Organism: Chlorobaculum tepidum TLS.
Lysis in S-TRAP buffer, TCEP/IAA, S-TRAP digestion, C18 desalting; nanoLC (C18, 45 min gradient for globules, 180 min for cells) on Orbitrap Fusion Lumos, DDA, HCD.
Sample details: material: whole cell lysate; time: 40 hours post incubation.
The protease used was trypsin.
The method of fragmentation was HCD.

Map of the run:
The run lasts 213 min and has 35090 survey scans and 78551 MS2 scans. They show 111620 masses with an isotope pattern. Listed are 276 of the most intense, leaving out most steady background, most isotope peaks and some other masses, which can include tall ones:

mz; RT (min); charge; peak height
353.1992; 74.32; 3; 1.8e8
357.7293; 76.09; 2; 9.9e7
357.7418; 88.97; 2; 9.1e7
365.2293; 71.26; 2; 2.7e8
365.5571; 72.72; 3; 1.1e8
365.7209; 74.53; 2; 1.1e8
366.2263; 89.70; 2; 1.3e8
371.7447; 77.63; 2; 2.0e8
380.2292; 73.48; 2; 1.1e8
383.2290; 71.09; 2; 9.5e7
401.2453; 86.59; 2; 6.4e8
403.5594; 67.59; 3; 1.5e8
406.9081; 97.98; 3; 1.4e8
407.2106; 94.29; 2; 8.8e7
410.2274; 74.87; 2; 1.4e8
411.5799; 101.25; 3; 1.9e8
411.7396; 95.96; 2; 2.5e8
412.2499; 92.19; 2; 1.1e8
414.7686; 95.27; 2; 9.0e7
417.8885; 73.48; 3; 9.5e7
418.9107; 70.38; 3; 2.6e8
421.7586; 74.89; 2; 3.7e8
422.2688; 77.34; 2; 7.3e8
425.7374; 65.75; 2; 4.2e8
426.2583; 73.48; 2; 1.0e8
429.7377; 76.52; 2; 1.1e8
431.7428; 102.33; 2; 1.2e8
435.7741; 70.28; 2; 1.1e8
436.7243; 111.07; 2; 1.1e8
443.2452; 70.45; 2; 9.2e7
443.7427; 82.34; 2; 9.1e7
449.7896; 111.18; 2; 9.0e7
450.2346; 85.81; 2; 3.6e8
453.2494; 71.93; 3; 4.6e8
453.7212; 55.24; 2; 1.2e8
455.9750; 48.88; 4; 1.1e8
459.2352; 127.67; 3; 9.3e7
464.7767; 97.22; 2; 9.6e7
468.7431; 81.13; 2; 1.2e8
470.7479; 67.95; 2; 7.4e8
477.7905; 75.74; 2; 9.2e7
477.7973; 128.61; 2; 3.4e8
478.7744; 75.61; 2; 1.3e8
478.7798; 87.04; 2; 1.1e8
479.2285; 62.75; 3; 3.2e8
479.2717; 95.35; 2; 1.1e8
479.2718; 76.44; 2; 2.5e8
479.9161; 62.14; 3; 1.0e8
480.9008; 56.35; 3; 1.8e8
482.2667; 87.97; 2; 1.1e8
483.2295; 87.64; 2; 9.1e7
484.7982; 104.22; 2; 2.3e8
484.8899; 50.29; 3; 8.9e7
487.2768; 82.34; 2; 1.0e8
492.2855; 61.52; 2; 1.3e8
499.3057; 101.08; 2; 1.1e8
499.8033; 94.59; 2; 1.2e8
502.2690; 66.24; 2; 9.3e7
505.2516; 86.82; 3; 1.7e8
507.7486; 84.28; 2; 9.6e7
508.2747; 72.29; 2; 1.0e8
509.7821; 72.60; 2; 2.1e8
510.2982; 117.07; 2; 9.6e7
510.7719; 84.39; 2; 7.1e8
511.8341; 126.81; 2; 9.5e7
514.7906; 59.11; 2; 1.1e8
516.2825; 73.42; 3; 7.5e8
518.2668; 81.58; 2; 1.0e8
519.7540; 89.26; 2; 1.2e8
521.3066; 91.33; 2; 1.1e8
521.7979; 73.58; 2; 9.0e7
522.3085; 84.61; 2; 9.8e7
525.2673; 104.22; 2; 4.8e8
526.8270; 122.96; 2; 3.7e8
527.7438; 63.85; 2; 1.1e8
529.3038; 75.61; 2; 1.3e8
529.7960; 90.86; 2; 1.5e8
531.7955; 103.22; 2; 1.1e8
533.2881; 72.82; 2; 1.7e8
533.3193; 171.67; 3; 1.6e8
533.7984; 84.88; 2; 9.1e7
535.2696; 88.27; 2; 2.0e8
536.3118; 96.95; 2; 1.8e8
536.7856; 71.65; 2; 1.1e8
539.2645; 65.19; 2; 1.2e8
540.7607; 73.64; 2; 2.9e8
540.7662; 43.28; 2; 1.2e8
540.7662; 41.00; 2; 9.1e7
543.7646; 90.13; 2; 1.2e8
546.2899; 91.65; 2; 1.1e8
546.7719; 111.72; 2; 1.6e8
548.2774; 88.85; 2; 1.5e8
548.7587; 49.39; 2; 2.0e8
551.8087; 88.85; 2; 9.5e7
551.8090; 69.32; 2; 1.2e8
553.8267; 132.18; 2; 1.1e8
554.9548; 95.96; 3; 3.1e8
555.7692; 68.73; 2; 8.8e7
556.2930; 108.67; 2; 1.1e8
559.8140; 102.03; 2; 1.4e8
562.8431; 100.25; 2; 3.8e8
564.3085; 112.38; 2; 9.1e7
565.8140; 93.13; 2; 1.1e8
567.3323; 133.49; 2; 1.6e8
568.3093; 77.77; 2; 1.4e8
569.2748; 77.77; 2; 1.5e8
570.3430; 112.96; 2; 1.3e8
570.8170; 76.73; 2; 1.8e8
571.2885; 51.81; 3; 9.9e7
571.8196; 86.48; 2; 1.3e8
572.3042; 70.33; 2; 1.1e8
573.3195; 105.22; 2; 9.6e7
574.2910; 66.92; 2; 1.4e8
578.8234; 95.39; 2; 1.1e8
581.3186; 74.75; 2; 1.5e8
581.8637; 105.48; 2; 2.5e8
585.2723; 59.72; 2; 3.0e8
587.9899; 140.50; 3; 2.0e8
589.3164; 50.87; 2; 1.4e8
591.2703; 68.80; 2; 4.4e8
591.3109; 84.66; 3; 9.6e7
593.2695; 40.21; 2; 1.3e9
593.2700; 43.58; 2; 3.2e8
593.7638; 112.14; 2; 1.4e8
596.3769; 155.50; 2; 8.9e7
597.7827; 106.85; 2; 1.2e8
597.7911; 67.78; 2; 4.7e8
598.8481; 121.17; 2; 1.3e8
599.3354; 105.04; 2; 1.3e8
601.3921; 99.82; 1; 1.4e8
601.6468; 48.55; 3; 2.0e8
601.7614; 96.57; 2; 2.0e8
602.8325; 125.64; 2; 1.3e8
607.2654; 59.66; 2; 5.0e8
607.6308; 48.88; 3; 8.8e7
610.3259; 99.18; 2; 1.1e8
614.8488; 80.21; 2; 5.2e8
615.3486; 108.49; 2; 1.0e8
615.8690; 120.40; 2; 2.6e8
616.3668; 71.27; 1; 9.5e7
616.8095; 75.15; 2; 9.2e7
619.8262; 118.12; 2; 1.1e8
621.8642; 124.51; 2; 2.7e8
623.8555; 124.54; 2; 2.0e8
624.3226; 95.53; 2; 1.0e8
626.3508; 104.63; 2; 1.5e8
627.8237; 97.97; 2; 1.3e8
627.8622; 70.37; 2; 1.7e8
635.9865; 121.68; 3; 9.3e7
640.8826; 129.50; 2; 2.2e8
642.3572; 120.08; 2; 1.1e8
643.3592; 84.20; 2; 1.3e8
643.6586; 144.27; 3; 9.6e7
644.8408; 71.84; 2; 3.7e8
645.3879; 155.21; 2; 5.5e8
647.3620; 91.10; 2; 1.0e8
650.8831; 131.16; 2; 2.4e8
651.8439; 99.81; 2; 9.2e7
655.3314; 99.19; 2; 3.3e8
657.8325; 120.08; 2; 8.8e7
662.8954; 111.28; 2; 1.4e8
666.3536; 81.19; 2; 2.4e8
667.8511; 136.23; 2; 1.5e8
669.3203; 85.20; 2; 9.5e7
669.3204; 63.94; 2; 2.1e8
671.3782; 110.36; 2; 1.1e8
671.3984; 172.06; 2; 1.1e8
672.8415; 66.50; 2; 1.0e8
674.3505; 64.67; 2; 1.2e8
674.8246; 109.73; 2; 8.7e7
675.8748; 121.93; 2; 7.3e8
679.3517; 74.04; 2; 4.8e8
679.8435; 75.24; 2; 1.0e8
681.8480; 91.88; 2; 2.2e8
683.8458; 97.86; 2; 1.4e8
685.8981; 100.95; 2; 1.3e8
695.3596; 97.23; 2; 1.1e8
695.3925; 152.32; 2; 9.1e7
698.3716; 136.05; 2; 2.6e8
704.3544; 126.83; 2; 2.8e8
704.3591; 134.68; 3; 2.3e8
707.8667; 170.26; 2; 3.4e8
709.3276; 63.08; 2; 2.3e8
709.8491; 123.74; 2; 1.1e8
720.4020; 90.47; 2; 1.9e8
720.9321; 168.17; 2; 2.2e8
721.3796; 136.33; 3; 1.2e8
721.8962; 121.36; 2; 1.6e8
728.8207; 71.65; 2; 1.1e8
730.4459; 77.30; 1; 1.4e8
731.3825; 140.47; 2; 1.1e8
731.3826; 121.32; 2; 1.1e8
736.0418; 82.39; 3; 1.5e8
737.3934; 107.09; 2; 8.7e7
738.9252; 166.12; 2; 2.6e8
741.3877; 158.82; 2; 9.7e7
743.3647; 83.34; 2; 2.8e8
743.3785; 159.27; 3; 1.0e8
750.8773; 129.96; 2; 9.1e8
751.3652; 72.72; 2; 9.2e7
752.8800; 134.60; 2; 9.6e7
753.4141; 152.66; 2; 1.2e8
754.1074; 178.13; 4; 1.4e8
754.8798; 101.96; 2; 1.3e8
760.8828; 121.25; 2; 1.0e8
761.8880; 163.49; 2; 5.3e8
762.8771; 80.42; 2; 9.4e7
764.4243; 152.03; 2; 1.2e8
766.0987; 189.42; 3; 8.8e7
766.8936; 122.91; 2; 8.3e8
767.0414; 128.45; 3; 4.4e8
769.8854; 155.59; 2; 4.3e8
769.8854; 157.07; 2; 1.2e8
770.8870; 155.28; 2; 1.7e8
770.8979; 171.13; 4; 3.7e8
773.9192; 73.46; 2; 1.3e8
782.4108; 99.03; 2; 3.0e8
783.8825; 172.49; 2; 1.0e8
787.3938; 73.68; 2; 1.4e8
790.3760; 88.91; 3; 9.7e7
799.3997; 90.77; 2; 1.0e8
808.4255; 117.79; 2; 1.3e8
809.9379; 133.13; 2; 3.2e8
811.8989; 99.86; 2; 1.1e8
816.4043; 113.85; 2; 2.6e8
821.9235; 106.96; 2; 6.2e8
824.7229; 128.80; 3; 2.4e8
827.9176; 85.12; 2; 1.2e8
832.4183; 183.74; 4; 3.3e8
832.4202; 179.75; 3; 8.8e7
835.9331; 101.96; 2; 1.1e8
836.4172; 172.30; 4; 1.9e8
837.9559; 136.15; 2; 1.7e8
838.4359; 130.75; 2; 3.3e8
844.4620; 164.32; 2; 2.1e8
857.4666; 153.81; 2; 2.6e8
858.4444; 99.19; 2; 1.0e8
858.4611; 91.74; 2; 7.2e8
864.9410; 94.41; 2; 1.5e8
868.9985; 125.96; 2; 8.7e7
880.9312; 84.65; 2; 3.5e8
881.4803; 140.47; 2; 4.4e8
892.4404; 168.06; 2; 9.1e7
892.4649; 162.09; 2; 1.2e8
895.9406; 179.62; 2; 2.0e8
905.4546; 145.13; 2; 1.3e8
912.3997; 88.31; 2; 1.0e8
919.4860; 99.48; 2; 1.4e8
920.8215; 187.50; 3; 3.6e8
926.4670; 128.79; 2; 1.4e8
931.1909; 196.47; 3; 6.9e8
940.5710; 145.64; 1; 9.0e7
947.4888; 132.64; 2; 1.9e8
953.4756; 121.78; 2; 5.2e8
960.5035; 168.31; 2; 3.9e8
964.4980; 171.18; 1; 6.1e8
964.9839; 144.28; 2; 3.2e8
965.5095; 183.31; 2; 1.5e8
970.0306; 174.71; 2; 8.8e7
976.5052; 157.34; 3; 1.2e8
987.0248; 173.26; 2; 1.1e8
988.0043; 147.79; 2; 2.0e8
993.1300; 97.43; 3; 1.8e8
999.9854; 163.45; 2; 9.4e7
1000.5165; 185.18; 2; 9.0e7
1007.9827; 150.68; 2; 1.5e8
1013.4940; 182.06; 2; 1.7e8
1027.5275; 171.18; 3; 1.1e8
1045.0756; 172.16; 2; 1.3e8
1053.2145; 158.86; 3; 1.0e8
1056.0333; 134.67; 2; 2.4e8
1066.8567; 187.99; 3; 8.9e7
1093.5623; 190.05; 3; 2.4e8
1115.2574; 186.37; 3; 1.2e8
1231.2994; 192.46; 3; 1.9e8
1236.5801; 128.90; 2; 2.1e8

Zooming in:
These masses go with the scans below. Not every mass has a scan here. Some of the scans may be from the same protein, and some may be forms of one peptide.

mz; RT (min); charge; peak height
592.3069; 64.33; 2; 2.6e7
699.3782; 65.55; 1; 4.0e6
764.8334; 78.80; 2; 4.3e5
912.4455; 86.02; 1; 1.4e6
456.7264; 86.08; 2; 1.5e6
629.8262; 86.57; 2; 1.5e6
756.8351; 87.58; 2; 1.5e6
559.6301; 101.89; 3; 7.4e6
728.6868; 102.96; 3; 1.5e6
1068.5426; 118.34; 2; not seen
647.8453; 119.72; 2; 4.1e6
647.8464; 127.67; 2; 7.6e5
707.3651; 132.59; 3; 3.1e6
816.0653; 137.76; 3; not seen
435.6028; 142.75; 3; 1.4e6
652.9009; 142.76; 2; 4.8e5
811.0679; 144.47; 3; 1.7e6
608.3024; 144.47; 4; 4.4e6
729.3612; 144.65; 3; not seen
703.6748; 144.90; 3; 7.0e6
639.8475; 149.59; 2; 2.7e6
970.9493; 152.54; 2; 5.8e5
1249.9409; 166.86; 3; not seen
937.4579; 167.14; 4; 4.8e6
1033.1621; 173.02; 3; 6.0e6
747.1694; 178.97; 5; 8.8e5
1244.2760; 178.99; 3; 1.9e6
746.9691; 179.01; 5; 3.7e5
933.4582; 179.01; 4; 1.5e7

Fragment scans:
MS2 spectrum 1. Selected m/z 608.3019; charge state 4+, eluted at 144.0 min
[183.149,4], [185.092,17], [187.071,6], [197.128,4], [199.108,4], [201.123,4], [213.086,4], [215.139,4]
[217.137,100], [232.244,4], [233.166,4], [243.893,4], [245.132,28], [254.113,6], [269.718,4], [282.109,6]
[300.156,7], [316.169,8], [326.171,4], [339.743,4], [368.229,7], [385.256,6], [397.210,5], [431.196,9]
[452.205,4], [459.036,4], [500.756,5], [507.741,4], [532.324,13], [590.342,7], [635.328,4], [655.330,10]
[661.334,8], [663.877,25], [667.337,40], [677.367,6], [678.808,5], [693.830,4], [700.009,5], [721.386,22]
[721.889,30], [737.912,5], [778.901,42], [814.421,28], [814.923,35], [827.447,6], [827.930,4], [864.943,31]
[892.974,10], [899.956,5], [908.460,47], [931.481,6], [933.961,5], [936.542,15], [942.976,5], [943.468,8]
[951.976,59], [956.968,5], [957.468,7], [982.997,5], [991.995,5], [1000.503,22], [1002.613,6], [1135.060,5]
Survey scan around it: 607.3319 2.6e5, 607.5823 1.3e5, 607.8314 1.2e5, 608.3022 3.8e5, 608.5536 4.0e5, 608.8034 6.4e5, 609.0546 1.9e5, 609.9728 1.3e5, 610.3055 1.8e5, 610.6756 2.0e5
ID: MLADPSSTADDFSRPGHIFPLR
Confidence in the match: secure
Annotated peaks: 185.092 = internal PS, 187.071 = internal AD, 213.086 = internal DP, 217.137 = a2, 245.132 = b2, 300.156 = internal LAD, 316.169 = b3, 368.229 = y3-NH3, 385.256 = y3, 397.210 = internal LADP, 431.196 = b4, 532.324 = y4, 590.342 = y10^2, 663.877 = y11^2, 667.337 = y18^3, 721.386 = y12^2, 721.889 = y12^2 isotope, 778.901 = y13^2, 814.421 = y14^2, 814.923 = y14^2 isotope, 864.943 = y15^2, 899.956 = y16-NH3^2, 908.460 = y16^2, 936.542 = y8, 942.976 = y17-H2O^2, 943.468 = y17-NH3^2, 951.976 = y17^2, 991.995 = y18-NH3^2, 1000.503 = y18^2

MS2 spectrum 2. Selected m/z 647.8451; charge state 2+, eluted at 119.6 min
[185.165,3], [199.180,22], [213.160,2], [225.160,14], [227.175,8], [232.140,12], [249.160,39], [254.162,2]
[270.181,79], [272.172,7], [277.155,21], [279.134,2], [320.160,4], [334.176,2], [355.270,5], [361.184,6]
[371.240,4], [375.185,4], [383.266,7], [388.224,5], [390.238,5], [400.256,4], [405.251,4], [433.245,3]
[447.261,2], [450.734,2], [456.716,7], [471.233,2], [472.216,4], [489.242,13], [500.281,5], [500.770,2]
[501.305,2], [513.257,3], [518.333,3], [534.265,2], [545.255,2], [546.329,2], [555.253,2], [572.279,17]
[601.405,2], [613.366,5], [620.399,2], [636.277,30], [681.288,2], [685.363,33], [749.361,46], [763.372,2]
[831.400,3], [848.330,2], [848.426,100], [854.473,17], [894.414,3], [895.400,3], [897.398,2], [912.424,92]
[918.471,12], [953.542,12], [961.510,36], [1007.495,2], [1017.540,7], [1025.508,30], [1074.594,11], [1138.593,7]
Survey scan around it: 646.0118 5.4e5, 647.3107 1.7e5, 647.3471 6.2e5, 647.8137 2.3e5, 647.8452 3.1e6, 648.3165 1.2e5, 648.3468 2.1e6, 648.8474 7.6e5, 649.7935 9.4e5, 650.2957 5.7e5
ID: GVLIYLM(ox)QEGR
Confidence in the match: secure
Annotated peaks: 185.165 = internal VL-CO, 199.180 = internal LI-CO, 213.160 = internal VL, 227.175 = internal LI, 232.140 = y2, 270.181 = b3, 355.270 = a4, 361.184 = y3, 375.185 = y6^2, 383.266 = b4, 390.238 = internal LIY, 456.716 = y7^2, 471.233 = y4-H2O, 472.216 = y4-NH3, 489.242 = y4, 513.257 = y8^2, 518.333 = a5, 546.329 = b5, 572.279 = y5-CH4SO, 636.277 = y5, 685.363 = y6-CH4SO, 749.361 = y6, 848.426 = y7-CH4SO, 894.414 = y7-H2O, 895.400 = y7-NH3, 912.424 = y7, 961.510 = y8-CH4SO, 1007.495 = y8-H2O, 1025.508 = y8, 1074.594 = y9-CH4SO, 1138.593 = y9
Likely co-fragmented peptide: YLVGTM(ox)IEVPR, 2+, precursor 647.35. Ions: 272.172 = y2, 277.155 = b2, 371.240 = y3, 433.245 = b4, 500.281 = y4, 613.366 = y5, 918.471 = y8, 1017.540 = y9

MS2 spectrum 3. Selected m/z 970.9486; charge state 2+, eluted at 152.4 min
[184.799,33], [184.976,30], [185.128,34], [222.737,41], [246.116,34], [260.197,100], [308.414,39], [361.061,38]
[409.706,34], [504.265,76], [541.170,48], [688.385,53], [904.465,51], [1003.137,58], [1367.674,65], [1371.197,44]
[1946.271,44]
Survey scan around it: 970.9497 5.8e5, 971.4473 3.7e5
ID: MSNNQFDSIESAIEDIK
Confidence in the match: probable
Annotated peaks: 260.197 = y2, 504.265 = y4, 688.385 = y6, 904.465 = y8

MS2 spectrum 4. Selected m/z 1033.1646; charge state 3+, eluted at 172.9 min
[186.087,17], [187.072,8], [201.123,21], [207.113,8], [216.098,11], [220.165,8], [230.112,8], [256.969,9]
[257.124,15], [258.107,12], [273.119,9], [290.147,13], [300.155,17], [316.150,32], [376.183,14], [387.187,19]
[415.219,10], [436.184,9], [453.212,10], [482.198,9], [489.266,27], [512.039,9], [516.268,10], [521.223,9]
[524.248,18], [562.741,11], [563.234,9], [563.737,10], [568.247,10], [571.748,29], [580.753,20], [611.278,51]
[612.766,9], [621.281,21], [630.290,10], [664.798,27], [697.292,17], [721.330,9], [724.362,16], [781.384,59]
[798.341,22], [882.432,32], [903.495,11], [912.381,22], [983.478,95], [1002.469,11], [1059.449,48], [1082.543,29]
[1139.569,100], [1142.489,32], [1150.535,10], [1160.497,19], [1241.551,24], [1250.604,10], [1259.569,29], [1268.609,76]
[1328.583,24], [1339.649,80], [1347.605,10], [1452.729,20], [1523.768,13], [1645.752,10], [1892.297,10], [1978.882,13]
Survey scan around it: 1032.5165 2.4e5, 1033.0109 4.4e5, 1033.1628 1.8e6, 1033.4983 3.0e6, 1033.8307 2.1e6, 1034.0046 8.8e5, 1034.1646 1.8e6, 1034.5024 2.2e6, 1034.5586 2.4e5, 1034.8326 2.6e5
ID: NTSQHETNFTVSIDAIAEGVTTGISAYDR
Confidence in the match: secure
Annotated peaks: 187.072 = internal DA, 201.123 = internal TV, 216.098 = b2, 258.107 = internal AEG, 273.119 = y2-NH3, 290.147 = y2, 300.155 = internal IDA, 316.150 = internal SID, 387.187 = internal SIDA, 415.219 = internal VSID, 436.184 = y3-NH3, 453.212 = y3, 482.198 = internal SQHE, 521.223 = b9-H2O^2, 524.248 = y4, 568.247 = b5, 571.748 = b10-H2O^2, 580.753 = b10^2, 611.278 = y5, 621.281 = b11-H2O^2, 630.290 = b11^2, 664.798 = b12-H2O^2, 697.292 = b6, 724.362 = y6, 781.384 = y7, 798.341 = b7, 882.432 = y8, 912.381 = b8, 983.478 = y9, 1059.449 = b9, 1082.543 = y10, 1139.569 = y11, 1142.489 = b10-H2O, 1150.535 = b22-NH3^2, 1160.497 = b10, 1241.551 = b11-H2O, 1250.604 = y12-H2O, 1259.569 = b11, 1268.609 = y12, 1328.583 = b12-H2O, 1339.649 = y13, 1452.729 = y14, 1523.768 = y15, 1645.752 = b15

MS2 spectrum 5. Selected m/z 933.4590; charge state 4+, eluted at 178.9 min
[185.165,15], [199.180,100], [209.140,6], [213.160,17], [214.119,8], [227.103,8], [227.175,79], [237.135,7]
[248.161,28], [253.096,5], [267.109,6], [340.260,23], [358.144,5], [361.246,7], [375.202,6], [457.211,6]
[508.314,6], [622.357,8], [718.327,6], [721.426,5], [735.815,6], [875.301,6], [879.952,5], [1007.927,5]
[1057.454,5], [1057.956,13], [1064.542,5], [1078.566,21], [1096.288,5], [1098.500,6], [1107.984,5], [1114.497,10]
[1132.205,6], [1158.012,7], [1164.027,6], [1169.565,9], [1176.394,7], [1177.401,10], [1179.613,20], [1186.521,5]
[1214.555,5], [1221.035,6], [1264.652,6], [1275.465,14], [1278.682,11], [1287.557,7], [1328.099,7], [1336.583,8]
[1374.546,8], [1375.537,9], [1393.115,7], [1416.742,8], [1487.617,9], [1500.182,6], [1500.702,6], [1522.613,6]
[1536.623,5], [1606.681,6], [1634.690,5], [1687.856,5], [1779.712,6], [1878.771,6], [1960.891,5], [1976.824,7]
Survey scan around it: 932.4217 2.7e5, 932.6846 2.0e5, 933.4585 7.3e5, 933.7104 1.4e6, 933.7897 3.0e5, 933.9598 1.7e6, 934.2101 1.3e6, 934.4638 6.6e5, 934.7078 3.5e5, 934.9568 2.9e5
ID: LIIVVDDEDREDEGDFIAAAEHVTPEMVNFITK
Confidence in the match: probable
Annotated peaks: 185.165 = internal IV-CO, 199.180 = a2, 209.140 = internal HV-CO, 213.160 = internal IV, 214.119 = internal VN, 227.103 = internal PE, 227.175 = b2, 237.135 = internal HV, 248.161 = y2, 267.109 = internal EH, 340.260 = b3, 358.144 = internal PEM, 361.246 = y3, 375.202 = internal NFI, 457.211 = internal PEMV, 508.314 = y4, 622.357 = y5, 718.327 = internal PEMVNF, 721.426 = y6, 1078.566 = y9, 1179.613 = y10, 1278.682 = y11

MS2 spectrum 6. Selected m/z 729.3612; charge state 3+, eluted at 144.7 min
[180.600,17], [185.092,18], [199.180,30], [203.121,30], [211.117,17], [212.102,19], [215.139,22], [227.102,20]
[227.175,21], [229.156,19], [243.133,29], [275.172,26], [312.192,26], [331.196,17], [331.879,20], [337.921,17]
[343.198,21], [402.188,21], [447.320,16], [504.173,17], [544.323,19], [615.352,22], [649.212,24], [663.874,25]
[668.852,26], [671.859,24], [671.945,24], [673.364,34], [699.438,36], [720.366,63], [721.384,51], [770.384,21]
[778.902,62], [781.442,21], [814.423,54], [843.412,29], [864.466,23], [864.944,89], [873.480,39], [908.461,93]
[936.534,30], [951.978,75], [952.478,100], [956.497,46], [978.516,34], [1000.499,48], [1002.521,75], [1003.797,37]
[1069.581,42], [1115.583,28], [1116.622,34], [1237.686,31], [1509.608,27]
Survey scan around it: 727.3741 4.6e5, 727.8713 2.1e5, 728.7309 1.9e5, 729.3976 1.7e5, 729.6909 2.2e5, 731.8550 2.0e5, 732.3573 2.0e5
Relative to scan 1, this peptide measures about 244.12 Da lighter. Shared peaks include scan 1's y11^2, y12^2, y13^2, y14^2, y15^2, y16^2, y17^2 and y18^2.
ID: ADPSSTADDFSRPGHIFPLR
Confidence in the match: probable
Annotated peaks: 663.874 = y11^2, 721.384 = y12^2, 770.384 = y13-NH3^2, 778.902 = y13^2, 814.423 = y14^2, 864.944 = y15^2, 908.461 = y16^2, 936.534 = y8, 951.978 = y17^2, 952.478 = y17^2 isotope, 1000.499 = y18^2

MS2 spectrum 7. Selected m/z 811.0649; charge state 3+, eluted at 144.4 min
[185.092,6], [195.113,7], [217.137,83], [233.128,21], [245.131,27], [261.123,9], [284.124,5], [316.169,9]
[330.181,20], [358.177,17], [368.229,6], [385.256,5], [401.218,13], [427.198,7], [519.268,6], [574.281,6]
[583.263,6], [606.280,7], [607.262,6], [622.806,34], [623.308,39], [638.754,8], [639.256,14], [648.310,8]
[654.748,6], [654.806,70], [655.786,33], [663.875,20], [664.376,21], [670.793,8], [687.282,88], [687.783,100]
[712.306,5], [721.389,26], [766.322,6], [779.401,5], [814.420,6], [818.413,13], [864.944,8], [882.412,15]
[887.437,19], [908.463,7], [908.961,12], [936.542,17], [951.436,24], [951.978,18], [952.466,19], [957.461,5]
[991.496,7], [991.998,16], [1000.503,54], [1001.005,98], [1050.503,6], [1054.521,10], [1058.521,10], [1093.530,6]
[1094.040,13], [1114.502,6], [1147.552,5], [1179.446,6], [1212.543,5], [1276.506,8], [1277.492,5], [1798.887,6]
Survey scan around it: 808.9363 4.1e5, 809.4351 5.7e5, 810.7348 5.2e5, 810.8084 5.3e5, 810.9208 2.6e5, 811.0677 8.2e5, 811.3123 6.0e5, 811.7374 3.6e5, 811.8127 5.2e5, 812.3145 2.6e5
ID: MLADPSSTADDFSRPGHIFPLR via the M+1 peak
Confidence in the match: secure
Annotated peaks: 217.137 = a2, 245.131 = b2, 284.124 = internal ADP, 316.169 = b3, 368.229 = y3-NH3, 385.256 = y3, 663.875 = y11^2, 664.376 = y11^2 isotope, 721.389 = y12^2, 814.420 = y14^2, 864.944 = y15^2, 908.463 = y16^2, 908.961 = y16^2 isotope, 936.542 = y8, 951.978 = y17^2, 991.496 = y18-H2O^2, 991.998 = y18-NH3^2, 1000.503 = y18^2, 1001.005 = y18^2 isotope, 1093.530 = y20^2, 1094.040 = y20^2 isotope, 1798.887 = y16-NH3

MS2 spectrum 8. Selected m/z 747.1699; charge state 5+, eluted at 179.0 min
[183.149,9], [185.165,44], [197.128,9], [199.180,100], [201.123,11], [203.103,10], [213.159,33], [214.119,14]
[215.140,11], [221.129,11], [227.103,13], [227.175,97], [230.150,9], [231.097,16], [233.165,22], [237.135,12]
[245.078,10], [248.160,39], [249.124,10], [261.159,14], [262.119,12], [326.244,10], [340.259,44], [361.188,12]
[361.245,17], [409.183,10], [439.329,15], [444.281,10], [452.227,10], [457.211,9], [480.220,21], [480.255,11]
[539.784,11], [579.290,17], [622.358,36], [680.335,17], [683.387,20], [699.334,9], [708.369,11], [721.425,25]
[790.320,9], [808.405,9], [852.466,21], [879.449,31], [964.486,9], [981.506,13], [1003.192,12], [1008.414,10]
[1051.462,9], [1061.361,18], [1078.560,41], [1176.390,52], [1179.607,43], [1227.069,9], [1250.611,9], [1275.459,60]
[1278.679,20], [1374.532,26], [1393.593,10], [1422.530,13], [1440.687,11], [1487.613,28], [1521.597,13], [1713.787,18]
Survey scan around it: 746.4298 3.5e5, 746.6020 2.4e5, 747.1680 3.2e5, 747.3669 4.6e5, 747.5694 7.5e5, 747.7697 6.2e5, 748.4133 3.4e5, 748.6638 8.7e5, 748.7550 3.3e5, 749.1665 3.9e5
ID: LIIVVDDEDREDEGDFIAAAEHVTPEMVNFITK via the M+1 peak
Confidence in the match: secure
Annotated peaks: 185.165 = internal IV-CO, 197.128 = internal IT-H2O, 199.180 = a2, 201.123 = internal VT, 213.159 = internal IV, 214.119 = internal VN, 215.140 = internal IT, 227.103 = internal PE, 227.175 = b2, 230.150 = y2-H2O, 233.165 = internal FI-CO, 237.135 = internal HV, 245.078 = internal DE, 248.160 = y2, 261.159 = internal FI, 262.119 = internal NF, 326.244 = internal IIV, 340.259 = b3, 361.188 = internal VNF, 361.245 = y3, 409.183 = internal AAEH, 439.329 = b4, 457.211 = internal PEMV, 539.784 = y9^2, 622.358 = y5, 708.369 = y12^2, 721.425 = y6, 808.405 = y14^2, 852.466 = y7, 879.449 = y16^2, 964.486 = y8-NH3, 981.506 = y8, 1078.560 = y9, 1179.607 = y10, 1227.069 = b22^2, 1278.679 = y11, 1713.787 = b15

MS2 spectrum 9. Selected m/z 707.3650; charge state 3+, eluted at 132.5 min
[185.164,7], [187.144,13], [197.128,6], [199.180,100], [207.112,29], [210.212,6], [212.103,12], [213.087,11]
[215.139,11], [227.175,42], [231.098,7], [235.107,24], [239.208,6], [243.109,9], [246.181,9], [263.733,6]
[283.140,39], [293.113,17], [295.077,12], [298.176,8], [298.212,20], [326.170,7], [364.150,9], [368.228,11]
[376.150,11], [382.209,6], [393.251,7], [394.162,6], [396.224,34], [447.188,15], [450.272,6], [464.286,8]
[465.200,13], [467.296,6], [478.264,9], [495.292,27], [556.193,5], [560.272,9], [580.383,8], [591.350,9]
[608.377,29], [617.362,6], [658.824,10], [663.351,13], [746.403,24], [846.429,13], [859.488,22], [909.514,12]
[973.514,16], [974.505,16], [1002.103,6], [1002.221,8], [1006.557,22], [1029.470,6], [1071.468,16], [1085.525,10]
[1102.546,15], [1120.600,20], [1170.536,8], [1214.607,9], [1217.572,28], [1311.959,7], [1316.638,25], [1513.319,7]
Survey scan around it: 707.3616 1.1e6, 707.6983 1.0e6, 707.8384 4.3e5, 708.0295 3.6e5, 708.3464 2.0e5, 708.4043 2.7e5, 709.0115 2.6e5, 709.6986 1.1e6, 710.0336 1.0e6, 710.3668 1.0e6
ID: LIAYETIVDQQNHMAFVK
Confidence in the match: secure
Annotated peaks: 197.128 = y3^2, 199.180 = a2, 227.175 = b2, 246.181 = y2, 298.212 = b3, 364.150 = internal AYE, 376.150 = internal YET-H2O, 393.251 = y3, 394.162 = internal YET, 464.286 = y4, 465.200 = internal AYET, 658.824 = y11^2, 846.429 = y7, 1085.525 = y9-NH3, 1102.546 = y9, 1217.572 = y10, 1316.638 = y11

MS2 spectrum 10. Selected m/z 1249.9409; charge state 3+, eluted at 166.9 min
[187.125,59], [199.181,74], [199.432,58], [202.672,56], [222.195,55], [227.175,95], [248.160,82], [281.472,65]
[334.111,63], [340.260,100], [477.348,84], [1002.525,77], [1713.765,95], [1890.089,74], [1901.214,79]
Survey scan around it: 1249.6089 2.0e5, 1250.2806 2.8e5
ID: LIIVVDDEDREDEGDFIAAAEHVTPEM(ox)VNFITK via the M+1 peak
Confidence in the match: uncertain
Annotated peaks: 199.181 = a2, 227.175 = b2, 248.160 = y2, 340.260 = b3, 1713.765 = b15

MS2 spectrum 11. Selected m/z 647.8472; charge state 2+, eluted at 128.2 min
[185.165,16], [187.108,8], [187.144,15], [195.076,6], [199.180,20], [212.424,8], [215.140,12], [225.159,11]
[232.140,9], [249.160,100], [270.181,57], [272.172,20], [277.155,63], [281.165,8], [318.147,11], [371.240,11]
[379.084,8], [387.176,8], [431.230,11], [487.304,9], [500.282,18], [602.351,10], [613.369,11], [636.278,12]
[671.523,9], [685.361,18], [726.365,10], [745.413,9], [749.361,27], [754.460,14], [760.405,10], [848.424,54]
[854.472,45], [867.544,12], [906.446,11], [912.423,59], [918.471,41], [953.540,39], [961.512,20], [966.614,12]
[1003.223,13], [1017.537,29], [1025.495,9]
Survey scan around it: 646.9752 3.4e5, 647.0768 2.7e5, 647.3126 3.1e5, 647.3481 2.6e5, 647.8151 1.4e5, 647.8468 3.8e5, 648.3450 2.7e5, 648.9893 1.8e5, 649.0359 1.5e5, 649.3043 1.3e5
ID: YLVGTM(ox)IEVPR via the M+1 peak
Confidence in the match: probable
Annotated peaks: 249.160 = a2, 272.172 = y2, 277.155 = b2, 371.240 = y3, 431.230 = y7^2, 500.282 = y4, 613.369 = y5, 760.405 = y6, 854.472 = y8-CH4SO, 918.471 = y8, 953.540 = y9-CH4SO, 1017.537 = y9
Likely co-fragmented peptide: GVLIYLM(ox)QEGR, 2+, precursor 647.84. Ions: 232.140 = y2, 270.181 = b3, 636.278 = y5, 749.361 = y6, 912.423 = y7

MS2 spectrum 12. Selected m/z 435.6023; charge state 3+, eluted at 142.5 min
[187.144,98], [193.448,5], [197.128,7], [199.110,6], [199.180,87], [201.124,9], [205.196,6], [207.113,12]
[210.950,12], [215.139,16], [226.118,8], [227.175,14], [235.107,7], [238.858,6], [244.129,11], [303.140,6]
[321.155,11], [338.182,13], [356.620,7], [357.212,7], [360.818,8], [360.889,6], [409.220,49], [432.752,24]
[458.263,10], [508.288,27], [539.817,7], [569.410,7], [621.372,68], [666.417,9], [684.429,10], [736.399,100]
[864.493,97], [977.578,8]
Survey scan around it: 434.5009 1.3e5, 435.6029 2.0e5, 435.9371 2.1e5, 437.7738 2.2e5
ID: LITIKDLVAYR
Confidence in the match: secure
Annotated peaks: 187.144 = internal IT-CO, 197.128 = internal IT-H2O, 199.180 = a2, 207.113 = internal AY-CO, 215.139 = internal IT, 227.175 = b2, 235.107 = internal AY, 244.129 = internal KD, 321.155 = y2-NH3, 338.182 = y2, 357.212 = internal IKD, 409.220 = y3, 432.752 = y7^2, 458.263 = internal TIKD, 508.288 = y4, 539.817 = y9^2, 621.372 = y5, 666.417 = b6-H2O, 684.429 = b6, 736.399 = y6, 864.493 = y7, 977.578 = y8

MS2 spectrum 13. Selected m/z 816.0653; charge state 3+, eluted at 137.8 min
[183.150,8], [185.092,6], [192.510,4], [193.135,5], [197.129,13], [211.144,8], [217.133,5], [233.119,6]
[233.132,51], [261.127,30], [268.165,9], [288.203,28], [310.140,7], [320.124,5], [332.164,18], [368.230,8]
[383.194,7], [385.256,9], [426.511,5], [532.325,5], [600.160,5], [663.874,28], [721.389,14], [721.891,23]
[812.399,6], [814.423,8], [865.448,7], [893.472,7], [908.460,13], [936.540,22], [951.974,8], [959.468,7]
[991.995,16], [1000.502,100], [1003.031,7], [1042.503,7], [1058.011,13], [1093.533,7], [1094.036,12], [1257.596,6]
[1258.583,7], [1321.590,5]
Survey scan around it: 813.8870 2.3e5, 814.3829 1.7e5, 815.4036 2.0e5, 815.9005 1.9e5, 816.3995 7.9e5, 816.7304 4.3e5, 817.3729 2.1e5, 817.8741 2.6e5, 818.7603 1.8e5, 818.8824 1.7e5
Compared with scan 1, the neutral mass is about 16.00 Da heavier. Shared peaks include scan 1's y4, y8, y11^2, y12^2, y14^2, y16^2, y17^2 and y18^2. Moved by the same mass: scan 1's b2 to 261.127, b3 to 332.164.
ID: M(ox)LADPSSTADDFSRPGHIFPLR
Confidence in the match: secure
Annotated peaks: 183.150 = internal PL-CO, 185.092 = internal PS, 197.129 = b2-CH4SO, 211.144 = internal PL, 233.132 = a2, 261.127 = b2, 268.165 = b3-CH4SO, 288.203 = y2, 332.164 = b3, 368.230 = y3-NH3, 383.194 = b4-CH4SO, 385.256 = y3, 532.325 = y4, 663.874 = y11^2, 721.389 = y12^2, 721.891 = y12^2 isotope, 814.423 = y14^2, 908.460 = y16^2, 936.540 = y8, 951.974 = y17^2, 991.995 = y18-NH3^2, 1000.502 = y18^2, 1058.011 = y19^2, 1093.533 = y20^2, 1094.036 = y20^2 isotope

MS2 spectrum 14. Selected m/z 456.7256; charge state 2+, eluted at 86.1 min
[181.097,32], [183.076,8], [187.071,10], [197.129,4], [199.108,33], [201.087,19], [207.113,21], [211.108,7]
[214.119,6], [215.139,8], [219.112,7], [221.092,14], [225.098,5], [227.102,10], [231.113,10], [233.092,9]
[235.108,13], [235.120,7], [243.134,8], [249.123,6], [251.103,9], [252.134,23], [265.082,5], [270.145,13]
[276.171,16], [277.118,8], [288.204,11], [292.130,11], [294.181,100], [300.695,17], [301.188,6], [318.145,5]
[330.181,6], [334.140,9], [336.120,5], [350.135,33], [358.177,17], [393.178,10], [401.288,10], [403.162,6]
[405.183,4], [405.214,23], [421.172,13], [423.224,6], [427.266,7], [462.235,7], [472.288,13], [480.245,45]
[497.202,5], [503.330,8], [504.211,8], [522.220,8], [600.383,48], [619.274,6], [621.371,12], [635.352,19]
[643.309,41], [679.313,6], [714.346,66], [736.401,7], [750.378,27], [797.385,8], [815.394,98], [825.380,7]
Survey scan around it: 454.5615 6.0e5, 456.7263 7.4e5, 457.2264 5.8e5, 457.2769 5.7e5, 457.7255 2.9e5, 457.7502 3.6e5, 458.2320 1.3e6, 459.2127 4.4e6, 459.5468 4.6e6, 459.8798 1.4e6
ID: PTAYGEFK
Confidence in the match: secure
Annotated peaks: 181.097 = b2-H2O, 187.071 = internal GE, 199.108 = b2, 207.113 = internal AY-CO, 221.092 = internal YG, 235.108 = internal AY, 249.123 = internal EF-CO, 252.134 = b3-H2O, 270.145 = b3, 276.171 = y2-H2O, 277.118 = internal EF, 292.130 = internal AYG, 294.181 = y2, 334.140 = internal GEF, 350.135 = internal YGE, 393.178 = internal TAYG, 405.214 = y3-H2O, 421.172 = internal AYGE, 423.224 = y3, 462.235 = y4-H2O, 480.245 = y4, 497.202 = internal YGEF, 619.274 = b6, 643.309 = y5, 714.346 = y6, 797.385 = y7-H2O, 815.394 = y7

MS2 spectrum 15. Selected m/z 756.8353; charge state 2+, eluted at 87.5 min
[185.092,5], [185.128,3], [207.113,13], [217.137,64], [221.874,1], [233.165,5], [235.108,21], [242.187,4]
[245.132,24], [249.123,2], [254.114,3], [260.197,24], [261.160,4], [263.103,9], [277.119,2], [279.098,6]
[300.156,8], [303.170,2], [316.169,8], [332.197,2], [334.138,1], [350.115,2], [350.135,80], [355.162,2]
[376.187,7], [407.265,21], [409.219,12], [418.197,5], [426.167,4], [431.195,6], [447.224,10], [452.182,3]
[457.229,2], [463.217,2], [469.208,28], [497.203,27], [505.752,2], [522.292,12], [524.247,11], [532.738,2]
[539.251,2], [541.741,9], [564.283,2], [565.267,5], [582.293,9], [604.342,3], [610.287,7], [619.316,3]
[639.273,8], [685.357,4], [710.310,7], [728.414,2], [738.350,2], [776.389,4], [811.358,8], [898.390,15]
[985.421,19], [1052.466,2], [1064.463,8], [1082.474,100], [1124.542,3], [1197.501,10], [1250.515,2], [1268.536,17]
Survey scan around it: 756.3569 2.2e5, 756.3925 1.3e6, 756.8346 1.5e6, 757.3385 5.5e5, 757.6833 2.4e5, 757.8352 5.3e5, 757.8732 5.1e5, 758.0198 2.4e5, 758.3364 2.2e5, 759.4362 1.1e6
Compared with scan 1, the neutral mass is about 917.52 Da lighter. Shared peaks include that scan's b2, b3 and b4. Moved by the same mass, divided by the ion's charge: that scan's y18^2 to 541.741 (y10^2 here).
ID: MLADPSSTADDFSR
Confidence in the match: secure
Annotated peaks: 185.092 = internal PS, 185.128 = internal LA, 207.113 = internal FS-CO, 217.137 = a2, 235.108 = internal FS, 245.132 = b2, 263.103 = internal DF, 300.156 = internal LAD, 316.169 = b3, 350.135 = internal DFS, 409.219 = y3, 431.195 = b4, 524.247 = y4, 532.738 = y10-H2O^2, 541.741 = y10^2, 639.273 = y5, 710.310 = y6, 811.358 = y7, 898.390 = y8, 985.421 = y9, 1064.463 = y10-H2O, 1082.474 = y10, 1197.501 = y11, 1268.536 = y12

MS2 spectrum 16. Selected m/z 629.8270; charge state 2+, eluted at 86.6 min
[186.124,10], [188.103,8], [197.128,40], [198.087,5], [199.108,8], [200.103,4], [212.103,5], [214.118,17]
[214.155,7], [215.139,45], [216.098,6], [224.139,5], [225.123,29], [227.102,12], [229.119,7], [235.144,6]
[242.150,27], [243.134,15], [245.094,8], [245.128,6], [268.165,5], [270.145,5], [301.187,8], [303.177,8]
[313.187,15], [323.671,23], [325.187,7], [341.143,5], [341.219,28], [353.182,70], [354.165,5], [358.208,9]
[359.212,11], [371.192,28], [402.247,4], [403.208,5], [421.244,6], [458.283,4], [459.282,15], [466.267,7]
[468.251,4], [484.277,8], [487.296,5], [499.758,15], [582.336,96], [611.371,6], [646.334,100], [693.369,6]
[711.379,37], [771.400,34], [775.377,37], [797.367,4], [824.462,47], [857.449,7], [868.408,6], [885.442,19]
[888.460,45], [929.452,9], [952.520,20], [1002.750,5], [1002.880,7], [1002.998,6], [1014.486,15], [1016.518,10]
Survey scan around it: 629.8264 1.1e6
ID: ELQLEPM(ox)VQR
Confidence in the match: secure
Annotated peaks: 199.108 = internal EP-CO, 214.155 = internal LQ-CO, 215.139 = a2, 225.123 = b2-H2O, 227.102 = internal EP, 242.150 = internal LQ, 243.134 = b2, 245.094 = internal PM(ox), 303.177 = y2, 323.671 = y5^2, 353.182 = b3-H2O, 354.165 = b3-NH3, 371.192 = b3, 402.247 = y3, 466.267 = b4-H2O, 484.277 = b4, 499.758 = y8-H2O^2, 582.336 = y5-CH4SO, 646.334 = y5, 711.379 = y6-CH4SO, 775.377 = y6, 824.462 = y7-CH4SO, 888.460 = y7, 952.520 = y8-CH4SO, 1016.518 = y8

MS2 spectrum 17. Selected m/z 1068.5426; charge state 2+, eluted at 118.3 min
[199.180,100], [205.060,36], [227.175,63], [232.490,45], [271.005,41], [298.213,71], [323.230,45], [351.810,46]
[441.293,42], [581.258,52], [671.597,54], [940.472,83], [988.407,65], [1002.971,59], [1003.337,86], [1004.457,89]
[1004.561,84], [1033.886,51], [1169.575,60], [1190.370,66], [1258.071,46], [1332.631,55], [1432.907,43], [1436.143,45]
Relative to scan 9, this peptide measures about 16.00 Da heavier. Recurring here: scan 9's b2 and b3. Shifted by that mass: that scan's y11 to 1332.631.
ID: LIAYETIVDQQNHM(ox)AFVK
Confidence in the match: uncertain
Annotated peaks: 199.180 = a2, 227.175 = b2, 298.213 = b3, 1169.575 = y10-CH4SO, 1332.631 = y11

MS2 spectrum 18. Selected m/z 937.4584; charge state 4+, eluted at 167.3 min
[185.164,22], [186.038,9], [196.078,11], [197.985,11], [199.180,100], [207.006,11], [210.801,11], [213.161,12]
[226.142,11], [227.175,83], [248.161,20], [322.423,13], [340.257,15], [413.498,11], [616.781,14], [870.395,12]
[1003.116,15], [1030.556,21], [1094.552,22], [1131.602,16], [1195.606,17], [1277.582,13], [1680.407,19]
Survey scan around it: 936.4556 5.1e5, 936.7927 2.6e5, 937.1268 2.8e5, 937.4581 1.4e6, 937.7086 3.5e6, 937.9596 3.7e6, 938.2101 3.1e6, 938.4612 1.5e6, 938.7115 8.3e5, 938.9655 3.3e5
Relative to scan 5, the neutral mass is about 16.00 Da heavier. Recurring here: scan 5's b2, b3 and y2. Shifted by that mass: that scan's y9 to 1094.552, y10 to 1195.606.
ID: LIIVVDDEDREDEGDFIAAAEHVTPEM(ox)VNFITK
Confidence in the match: uncertain
Annotated peaks: 185.164 = internal IV-CO, 199.180 = a2, 213.161 = internal IV, 227.175 = b2, 248.161 = y2, 340.257 = b3, 1030.556 = y9-CH4SO, 1094.552 = y9, 1131.602 = y10-CH4SO, 1195.606 = y10

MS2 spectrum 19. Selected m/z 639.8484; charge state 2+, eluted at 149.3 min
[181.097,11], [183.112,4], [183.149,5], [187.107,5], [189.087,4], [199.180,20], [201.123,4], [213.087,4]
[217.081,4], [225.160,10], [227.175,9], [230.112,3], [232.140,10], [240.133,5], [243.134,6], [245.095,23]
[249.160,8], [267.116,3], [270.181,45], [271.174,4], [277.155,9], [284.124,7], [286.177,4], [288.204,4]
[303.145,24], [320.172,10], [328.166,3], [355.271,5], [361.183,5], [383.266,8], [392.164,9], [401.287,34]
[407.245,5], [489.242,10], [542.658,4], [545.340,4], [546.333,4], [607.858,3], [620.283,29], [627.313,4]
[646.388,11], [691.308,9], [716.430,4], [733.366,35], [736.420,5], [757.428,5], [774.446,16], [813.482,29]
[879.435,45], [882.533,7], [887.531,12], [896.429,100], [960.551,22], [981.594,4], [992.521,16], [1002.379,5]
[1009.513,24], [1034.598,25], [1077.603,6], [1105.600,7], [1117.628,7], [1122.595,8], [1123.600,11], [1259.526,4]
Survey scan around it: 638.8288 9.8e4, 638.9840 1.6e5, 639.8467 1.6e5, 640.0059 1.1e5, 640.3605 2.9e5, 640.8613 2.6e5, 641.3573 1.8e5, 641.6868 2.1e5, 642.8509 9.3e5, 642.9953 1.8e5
Relative to scan 2, the neutral mass is about 15.99 Da lighter. Recurring here: scan 2's b3, b4, b5, y2, y3 and y4. Moved by the same mass: scan 2's y5 to 620.283, y6 to 733.366, y7 to 896.429, y8 to 1009.513, y9 to 1122.595.
ID: GVLIYLMQEGR
Confidence in the match: secure
Annotated peaks: 232.140 = y2, 270.181 = b3, 355.271 = a4, 361.183 = y3, 383.266 = b4, 489.242 = y4, 546.333 = b5, 620.283 = y5, 733.366 = y6, 896.429 = y7, 1009.513 = y8, 1122.595 = y9

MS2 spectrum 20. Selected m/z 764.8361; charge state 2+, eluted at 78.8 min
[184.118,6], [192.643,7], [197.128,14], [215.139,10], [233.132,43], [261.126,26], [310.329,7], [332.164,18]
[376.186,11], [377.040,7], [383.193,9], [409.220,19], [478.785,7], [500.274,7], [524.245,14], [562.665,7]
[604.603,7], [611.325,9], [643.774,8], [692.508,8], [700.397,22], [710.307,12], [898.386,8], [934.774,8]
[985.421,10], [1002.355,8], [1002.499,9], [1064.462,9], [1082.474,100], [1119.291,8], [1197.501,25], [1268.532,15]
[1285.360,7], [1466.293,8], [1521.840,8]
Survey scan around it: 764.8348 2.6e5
Against scan 15, this peptide measures about 16.00 Da heavier. Shared peaks include that scan's y3, y4, y6, y8, y9, y10, y11 and y12. Shifted by that mass: that scan's b2 to 261.126, b3 to 332.164.
ID: M(ox)LADPSSTADDFSR
Confidence in the match: secure
Annotated peaks: 197.128 = b2-CH4SO, 233.132 = a2, 261.126 = b2, 332.164 = b3, 383.193 = b4-CH4SO, 409.220 = y3, 524.245 = y4, 710.307 = y6, 898.386 = y8, 985.421 = y9, 1064.462 = y10-H2O, 1082.474 = y10, 1197.501 = y11, 1268.532 = y12

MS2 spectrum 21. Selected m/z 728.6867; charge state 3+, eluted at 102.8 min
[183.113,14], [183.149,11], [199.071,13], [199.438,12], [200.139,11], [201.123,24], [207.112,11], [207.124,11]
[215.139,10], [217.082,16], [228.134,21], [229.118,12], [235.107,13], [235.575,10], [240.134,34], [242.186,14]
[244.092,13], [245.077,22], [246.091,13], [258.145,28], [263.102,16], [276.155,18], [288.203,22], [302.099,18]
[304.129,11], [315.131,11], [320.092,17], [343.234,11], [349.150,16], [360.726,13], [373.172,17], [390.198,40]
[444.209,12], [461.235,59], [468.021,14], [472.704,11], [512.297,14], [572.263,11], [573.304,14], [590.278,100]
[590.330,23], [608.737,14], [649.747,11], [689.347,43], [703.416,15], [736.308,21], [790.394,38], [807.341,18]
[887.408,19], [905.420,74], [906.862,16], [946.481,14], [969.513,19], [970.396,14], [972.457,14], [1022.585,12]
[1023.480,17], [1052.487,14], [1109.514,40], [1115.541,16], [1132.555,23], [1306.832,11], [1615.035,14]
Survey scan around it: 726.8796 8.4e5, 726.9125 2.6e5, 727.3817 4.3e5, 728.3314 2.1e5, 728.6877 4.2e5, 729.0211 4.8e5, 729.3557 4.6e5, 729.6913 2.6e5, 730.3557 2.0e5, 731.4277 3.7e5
ID: LKAYNLQDEGFDTVEANEK
Confidence in the match: secure
Annotated peaks: 183.113 = internal TV-H2O, 199.071 = internal DT-H2O, 200.139 = internal KA, 201.123 = internal TV, 207.112 = internal AY-CO, 217.082 = internal DT, 228.134 = internal NL, 229.118 = internal VE, 235.107 = internal AY, 242.186 = b2, 244.092 = internal QD, 245.077 = internal DE, 258.145 = y2-H2O, 263.102 = internal FD, 276.155 = y2, 302.099 = internal DEG, 315.131 = internal EAN, 349.150 = internal AYN, 373.172 = y3-NH3, 390.198 = y3, 444.209 = y4-NH3, 461.235 = y4, 572.263 = y5-H2O, 573.304 = b5-NH3, 590.278 = y5, 590.330 = b5, 689.347 = y6, 703.416 = b6, 790.394 = y7, 887.408 = y8-H2O, 905.420 = y8, 1052.487 = y9, 1109.514 = y10, 1115.541 = b10-NH3, 1132.555 = b10

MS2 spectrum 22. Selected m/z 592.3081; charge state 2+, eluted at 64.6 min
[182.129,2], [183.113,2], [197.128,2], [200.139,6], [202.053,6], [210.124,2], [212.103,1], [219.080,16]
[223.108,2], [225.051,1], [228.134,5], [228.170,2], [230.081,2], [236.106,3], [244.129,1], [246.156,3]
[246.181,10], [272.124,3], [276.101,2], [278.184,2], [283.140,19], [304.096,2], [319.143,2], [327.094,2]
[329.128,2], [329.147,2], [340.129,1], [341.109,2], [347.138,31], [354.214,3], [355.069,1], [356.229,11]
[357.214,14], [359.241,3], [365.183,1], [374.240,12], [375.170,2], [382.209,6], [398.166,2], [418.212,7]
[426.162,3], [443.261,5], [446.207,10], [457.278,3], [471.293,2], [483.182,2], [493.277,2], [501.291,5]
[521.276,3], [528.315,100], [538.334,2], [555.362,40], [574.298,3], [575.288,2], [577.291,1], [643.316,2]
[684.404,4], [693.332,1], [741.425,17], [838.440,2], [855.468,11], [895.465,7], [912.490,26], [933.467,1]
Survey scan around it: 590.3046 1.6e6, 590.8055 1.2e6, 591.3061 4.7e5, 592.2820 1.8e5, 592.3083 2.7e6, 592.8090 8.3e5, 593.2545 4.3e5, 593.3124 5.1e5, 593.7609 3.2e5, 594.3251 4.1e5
ID: GDVGNGEPVLAR
Confidence in the match: secure
Annotated peaks: 244.129 = a3, 246.156 = y2, 272.124 = b3, 329.147 = b4, 359.241 = y3, 398.166 = internal NGEP, 426.162 = b5-NH3, 483.182 = b6-NH3, 538.334 = y5-NH3, 555.362 = y5, 684.404 = y6, 741.425 = y7, 838.440 = y8-NH3, 855.468 = y8, 895.465 = y9-NH3, 912.490 = y9

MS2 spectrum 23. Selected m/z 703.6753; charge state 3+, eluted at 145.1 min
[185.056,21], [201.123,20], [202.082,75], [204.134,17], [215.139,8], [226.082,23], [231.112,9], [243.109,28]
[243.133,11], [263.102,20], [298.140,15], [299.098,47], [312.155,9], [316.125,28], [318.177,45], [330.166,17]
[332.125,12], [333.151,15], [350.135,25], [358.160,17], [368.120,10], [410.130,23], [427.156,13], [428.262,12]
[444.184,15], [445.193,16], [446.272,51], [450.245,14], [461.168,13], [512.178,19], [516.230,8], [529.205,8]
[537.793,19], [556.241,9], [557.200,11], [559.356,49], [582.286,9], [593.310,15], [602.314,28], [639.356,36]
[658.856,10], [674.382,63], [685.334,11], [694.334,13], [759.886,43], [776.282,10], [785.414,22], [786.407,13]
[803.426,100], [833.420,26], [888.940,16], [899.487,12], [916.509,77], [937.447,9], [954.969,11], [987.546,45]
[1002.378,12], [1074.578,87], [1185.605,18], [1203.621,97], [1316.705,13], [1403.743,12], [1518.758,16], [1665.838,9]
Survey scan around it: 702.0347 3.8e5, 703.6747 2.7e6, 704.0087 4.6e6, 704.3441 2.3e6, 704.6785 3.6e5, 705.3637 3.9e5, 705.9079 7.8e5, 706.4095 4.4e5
ID: SNNQFDSIESAIEDIKNGK
Confidence in the match: secure
Annotated peaks: 185.056 = b2-NH3, 201.123 = internal SI, 202.082 = b2, 204.134 = y2, 215.139 = internal IE-CO, 243.109 = internal NQ, 243.133 = internal IE, 263.102 = internal FD, 299.098 = b3-NH3, 312.155 = internal SIE-H2O, 316.125 = b3, 318.177 = y3, 330.166 = internal SIE, 332.125 = internal FDS-H2O, 350.135 = internal FDS, 358.160 = internal IED, 427.156 = b4-NH3, 428.262 = y4-H2O, 444.184 = b4, 445.193 = internal DSIE, 446.272 = y4, 450.245 = y8-NH3^2, 537.793 = y10^2, 559.356 = y5, 593.310 = y11-H2O^2, 602.314 = y11^2, 658.856 = y12^2, 674.382 = y6, 759.886 = y14^2, 776.282 = b7-NH3, 785.414 = y7-H2O, 803.426 = y7, 833.420 = y15^2, 888.940 = y16-NH3^2, 899.487 = y8-NH3, 916.509 = y8, 987.546 = y9, 1074.578 = y10, 1185.605 = y11-H2O, 1203.621 = y11, 1316.705 = y12, 1403.743 = y13, 1518.758 = y14, 1665.838 = y15

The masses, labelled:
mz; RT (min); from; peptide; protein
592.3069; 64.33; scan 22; GDVGNGEPVLAR; ribBA
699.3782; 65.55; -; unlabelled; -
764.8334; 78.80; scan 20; M(ox)LADPSSTADDFSR; ribBA
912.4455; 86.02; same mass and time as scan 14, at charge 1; PTAYGEFK; ribBA
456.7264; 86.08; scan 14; PTAYGEFK; ribBA
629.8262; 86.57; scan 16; ELQLEPM(ox)VQR; ribBA
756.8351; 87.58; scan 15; MLADPSSTADDFSR; ribBA
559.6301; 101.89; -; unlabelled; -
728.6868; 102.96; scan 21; LKAYNLQDEGFDTVEANEK; ribBA
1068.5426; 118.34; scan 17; LIAYETIVDQQNHM(ox)AFVK (uncertain); ribBA, if the peptide is right
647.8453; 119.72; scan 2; GVLIYLM(ox)QEGR; ribBA
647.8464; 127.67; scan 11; YLVGTM(ox)IEVPR via the M+1 peak; ppd
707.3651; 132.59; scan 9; LIAYETIVDQQNHMAFVK; ribBA
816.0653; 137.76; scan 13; M(ox)LADPSSTADDFSRPGHIFPLR; ribBA
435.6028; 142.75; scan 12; LITIKDLVAYR; ribBA
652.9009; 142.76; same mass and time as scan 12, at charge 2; LITIKDLVAYR; ribBA
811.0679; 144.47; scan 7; MLADPSSTADDFSRPGHIFPLR via the M+1 peak; ribBA
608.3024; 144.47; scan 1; MLADPSSTADDFSRPGHIFPLR; ribBA
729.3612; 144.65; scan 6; ADPSSTADDFSRPGHIFPLR; ribBA
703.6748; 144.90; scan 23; SNNQFDSIESAIEDIKNGK; ribBA
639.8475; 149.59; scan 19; GVLIYLMQEGR; ribBA
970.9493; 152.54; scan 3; MSNNQFDSIESAIEDIK; ribBA
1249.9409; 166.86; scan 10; LIIVVDDEDREDEGDFIAAAEHVTPEM(ox)VNFITK via the M+1 peak (uncertain); ribBA, if the peptide is right
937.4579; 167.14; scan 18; LIIVVDDEDREDEGDFIAAAEHVTPEM(ox)VNFITK (uncertain); ribBA, if the peptide is right
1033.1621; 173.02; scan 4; NTSQHETNFTVSIDAIAEGVTTGISAYDR; ribBA
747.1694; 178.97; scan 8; LIIVVDDEDREDEGDFIAAAEHVTPEMVNFITK via the M+1 peak; ribBA
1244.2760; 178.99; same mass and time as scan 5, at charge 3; LIIVVDDEDREDEGDFIAAAEHVTPEMVNFITK; ribBA
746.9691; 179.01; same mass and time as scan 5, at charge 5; LIIVVDDEDREDEGDFIAAAEHVTPEMVNFITK; ribBA
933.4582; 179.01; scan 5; LIIVVDDEDREDEGDFIAAAEHVTPEMVNFITK; ribBA

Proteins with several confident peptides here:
- Scans 1, 2, 3, 4, 5, 6, 7, 8, 9, 12, 13, 14, 15, 16, 19, 20, 21, 22 and 23: 14 peptides of Riboflavin biosynthesis protein RibBA (ribBA, Q8KC35). These scans cover residues 2-54, 71-109, 115-136, 194-204, 220-257, 292-302 and 310-328 of its 427 residues. Scans 10, 17 and 18 may belong here too.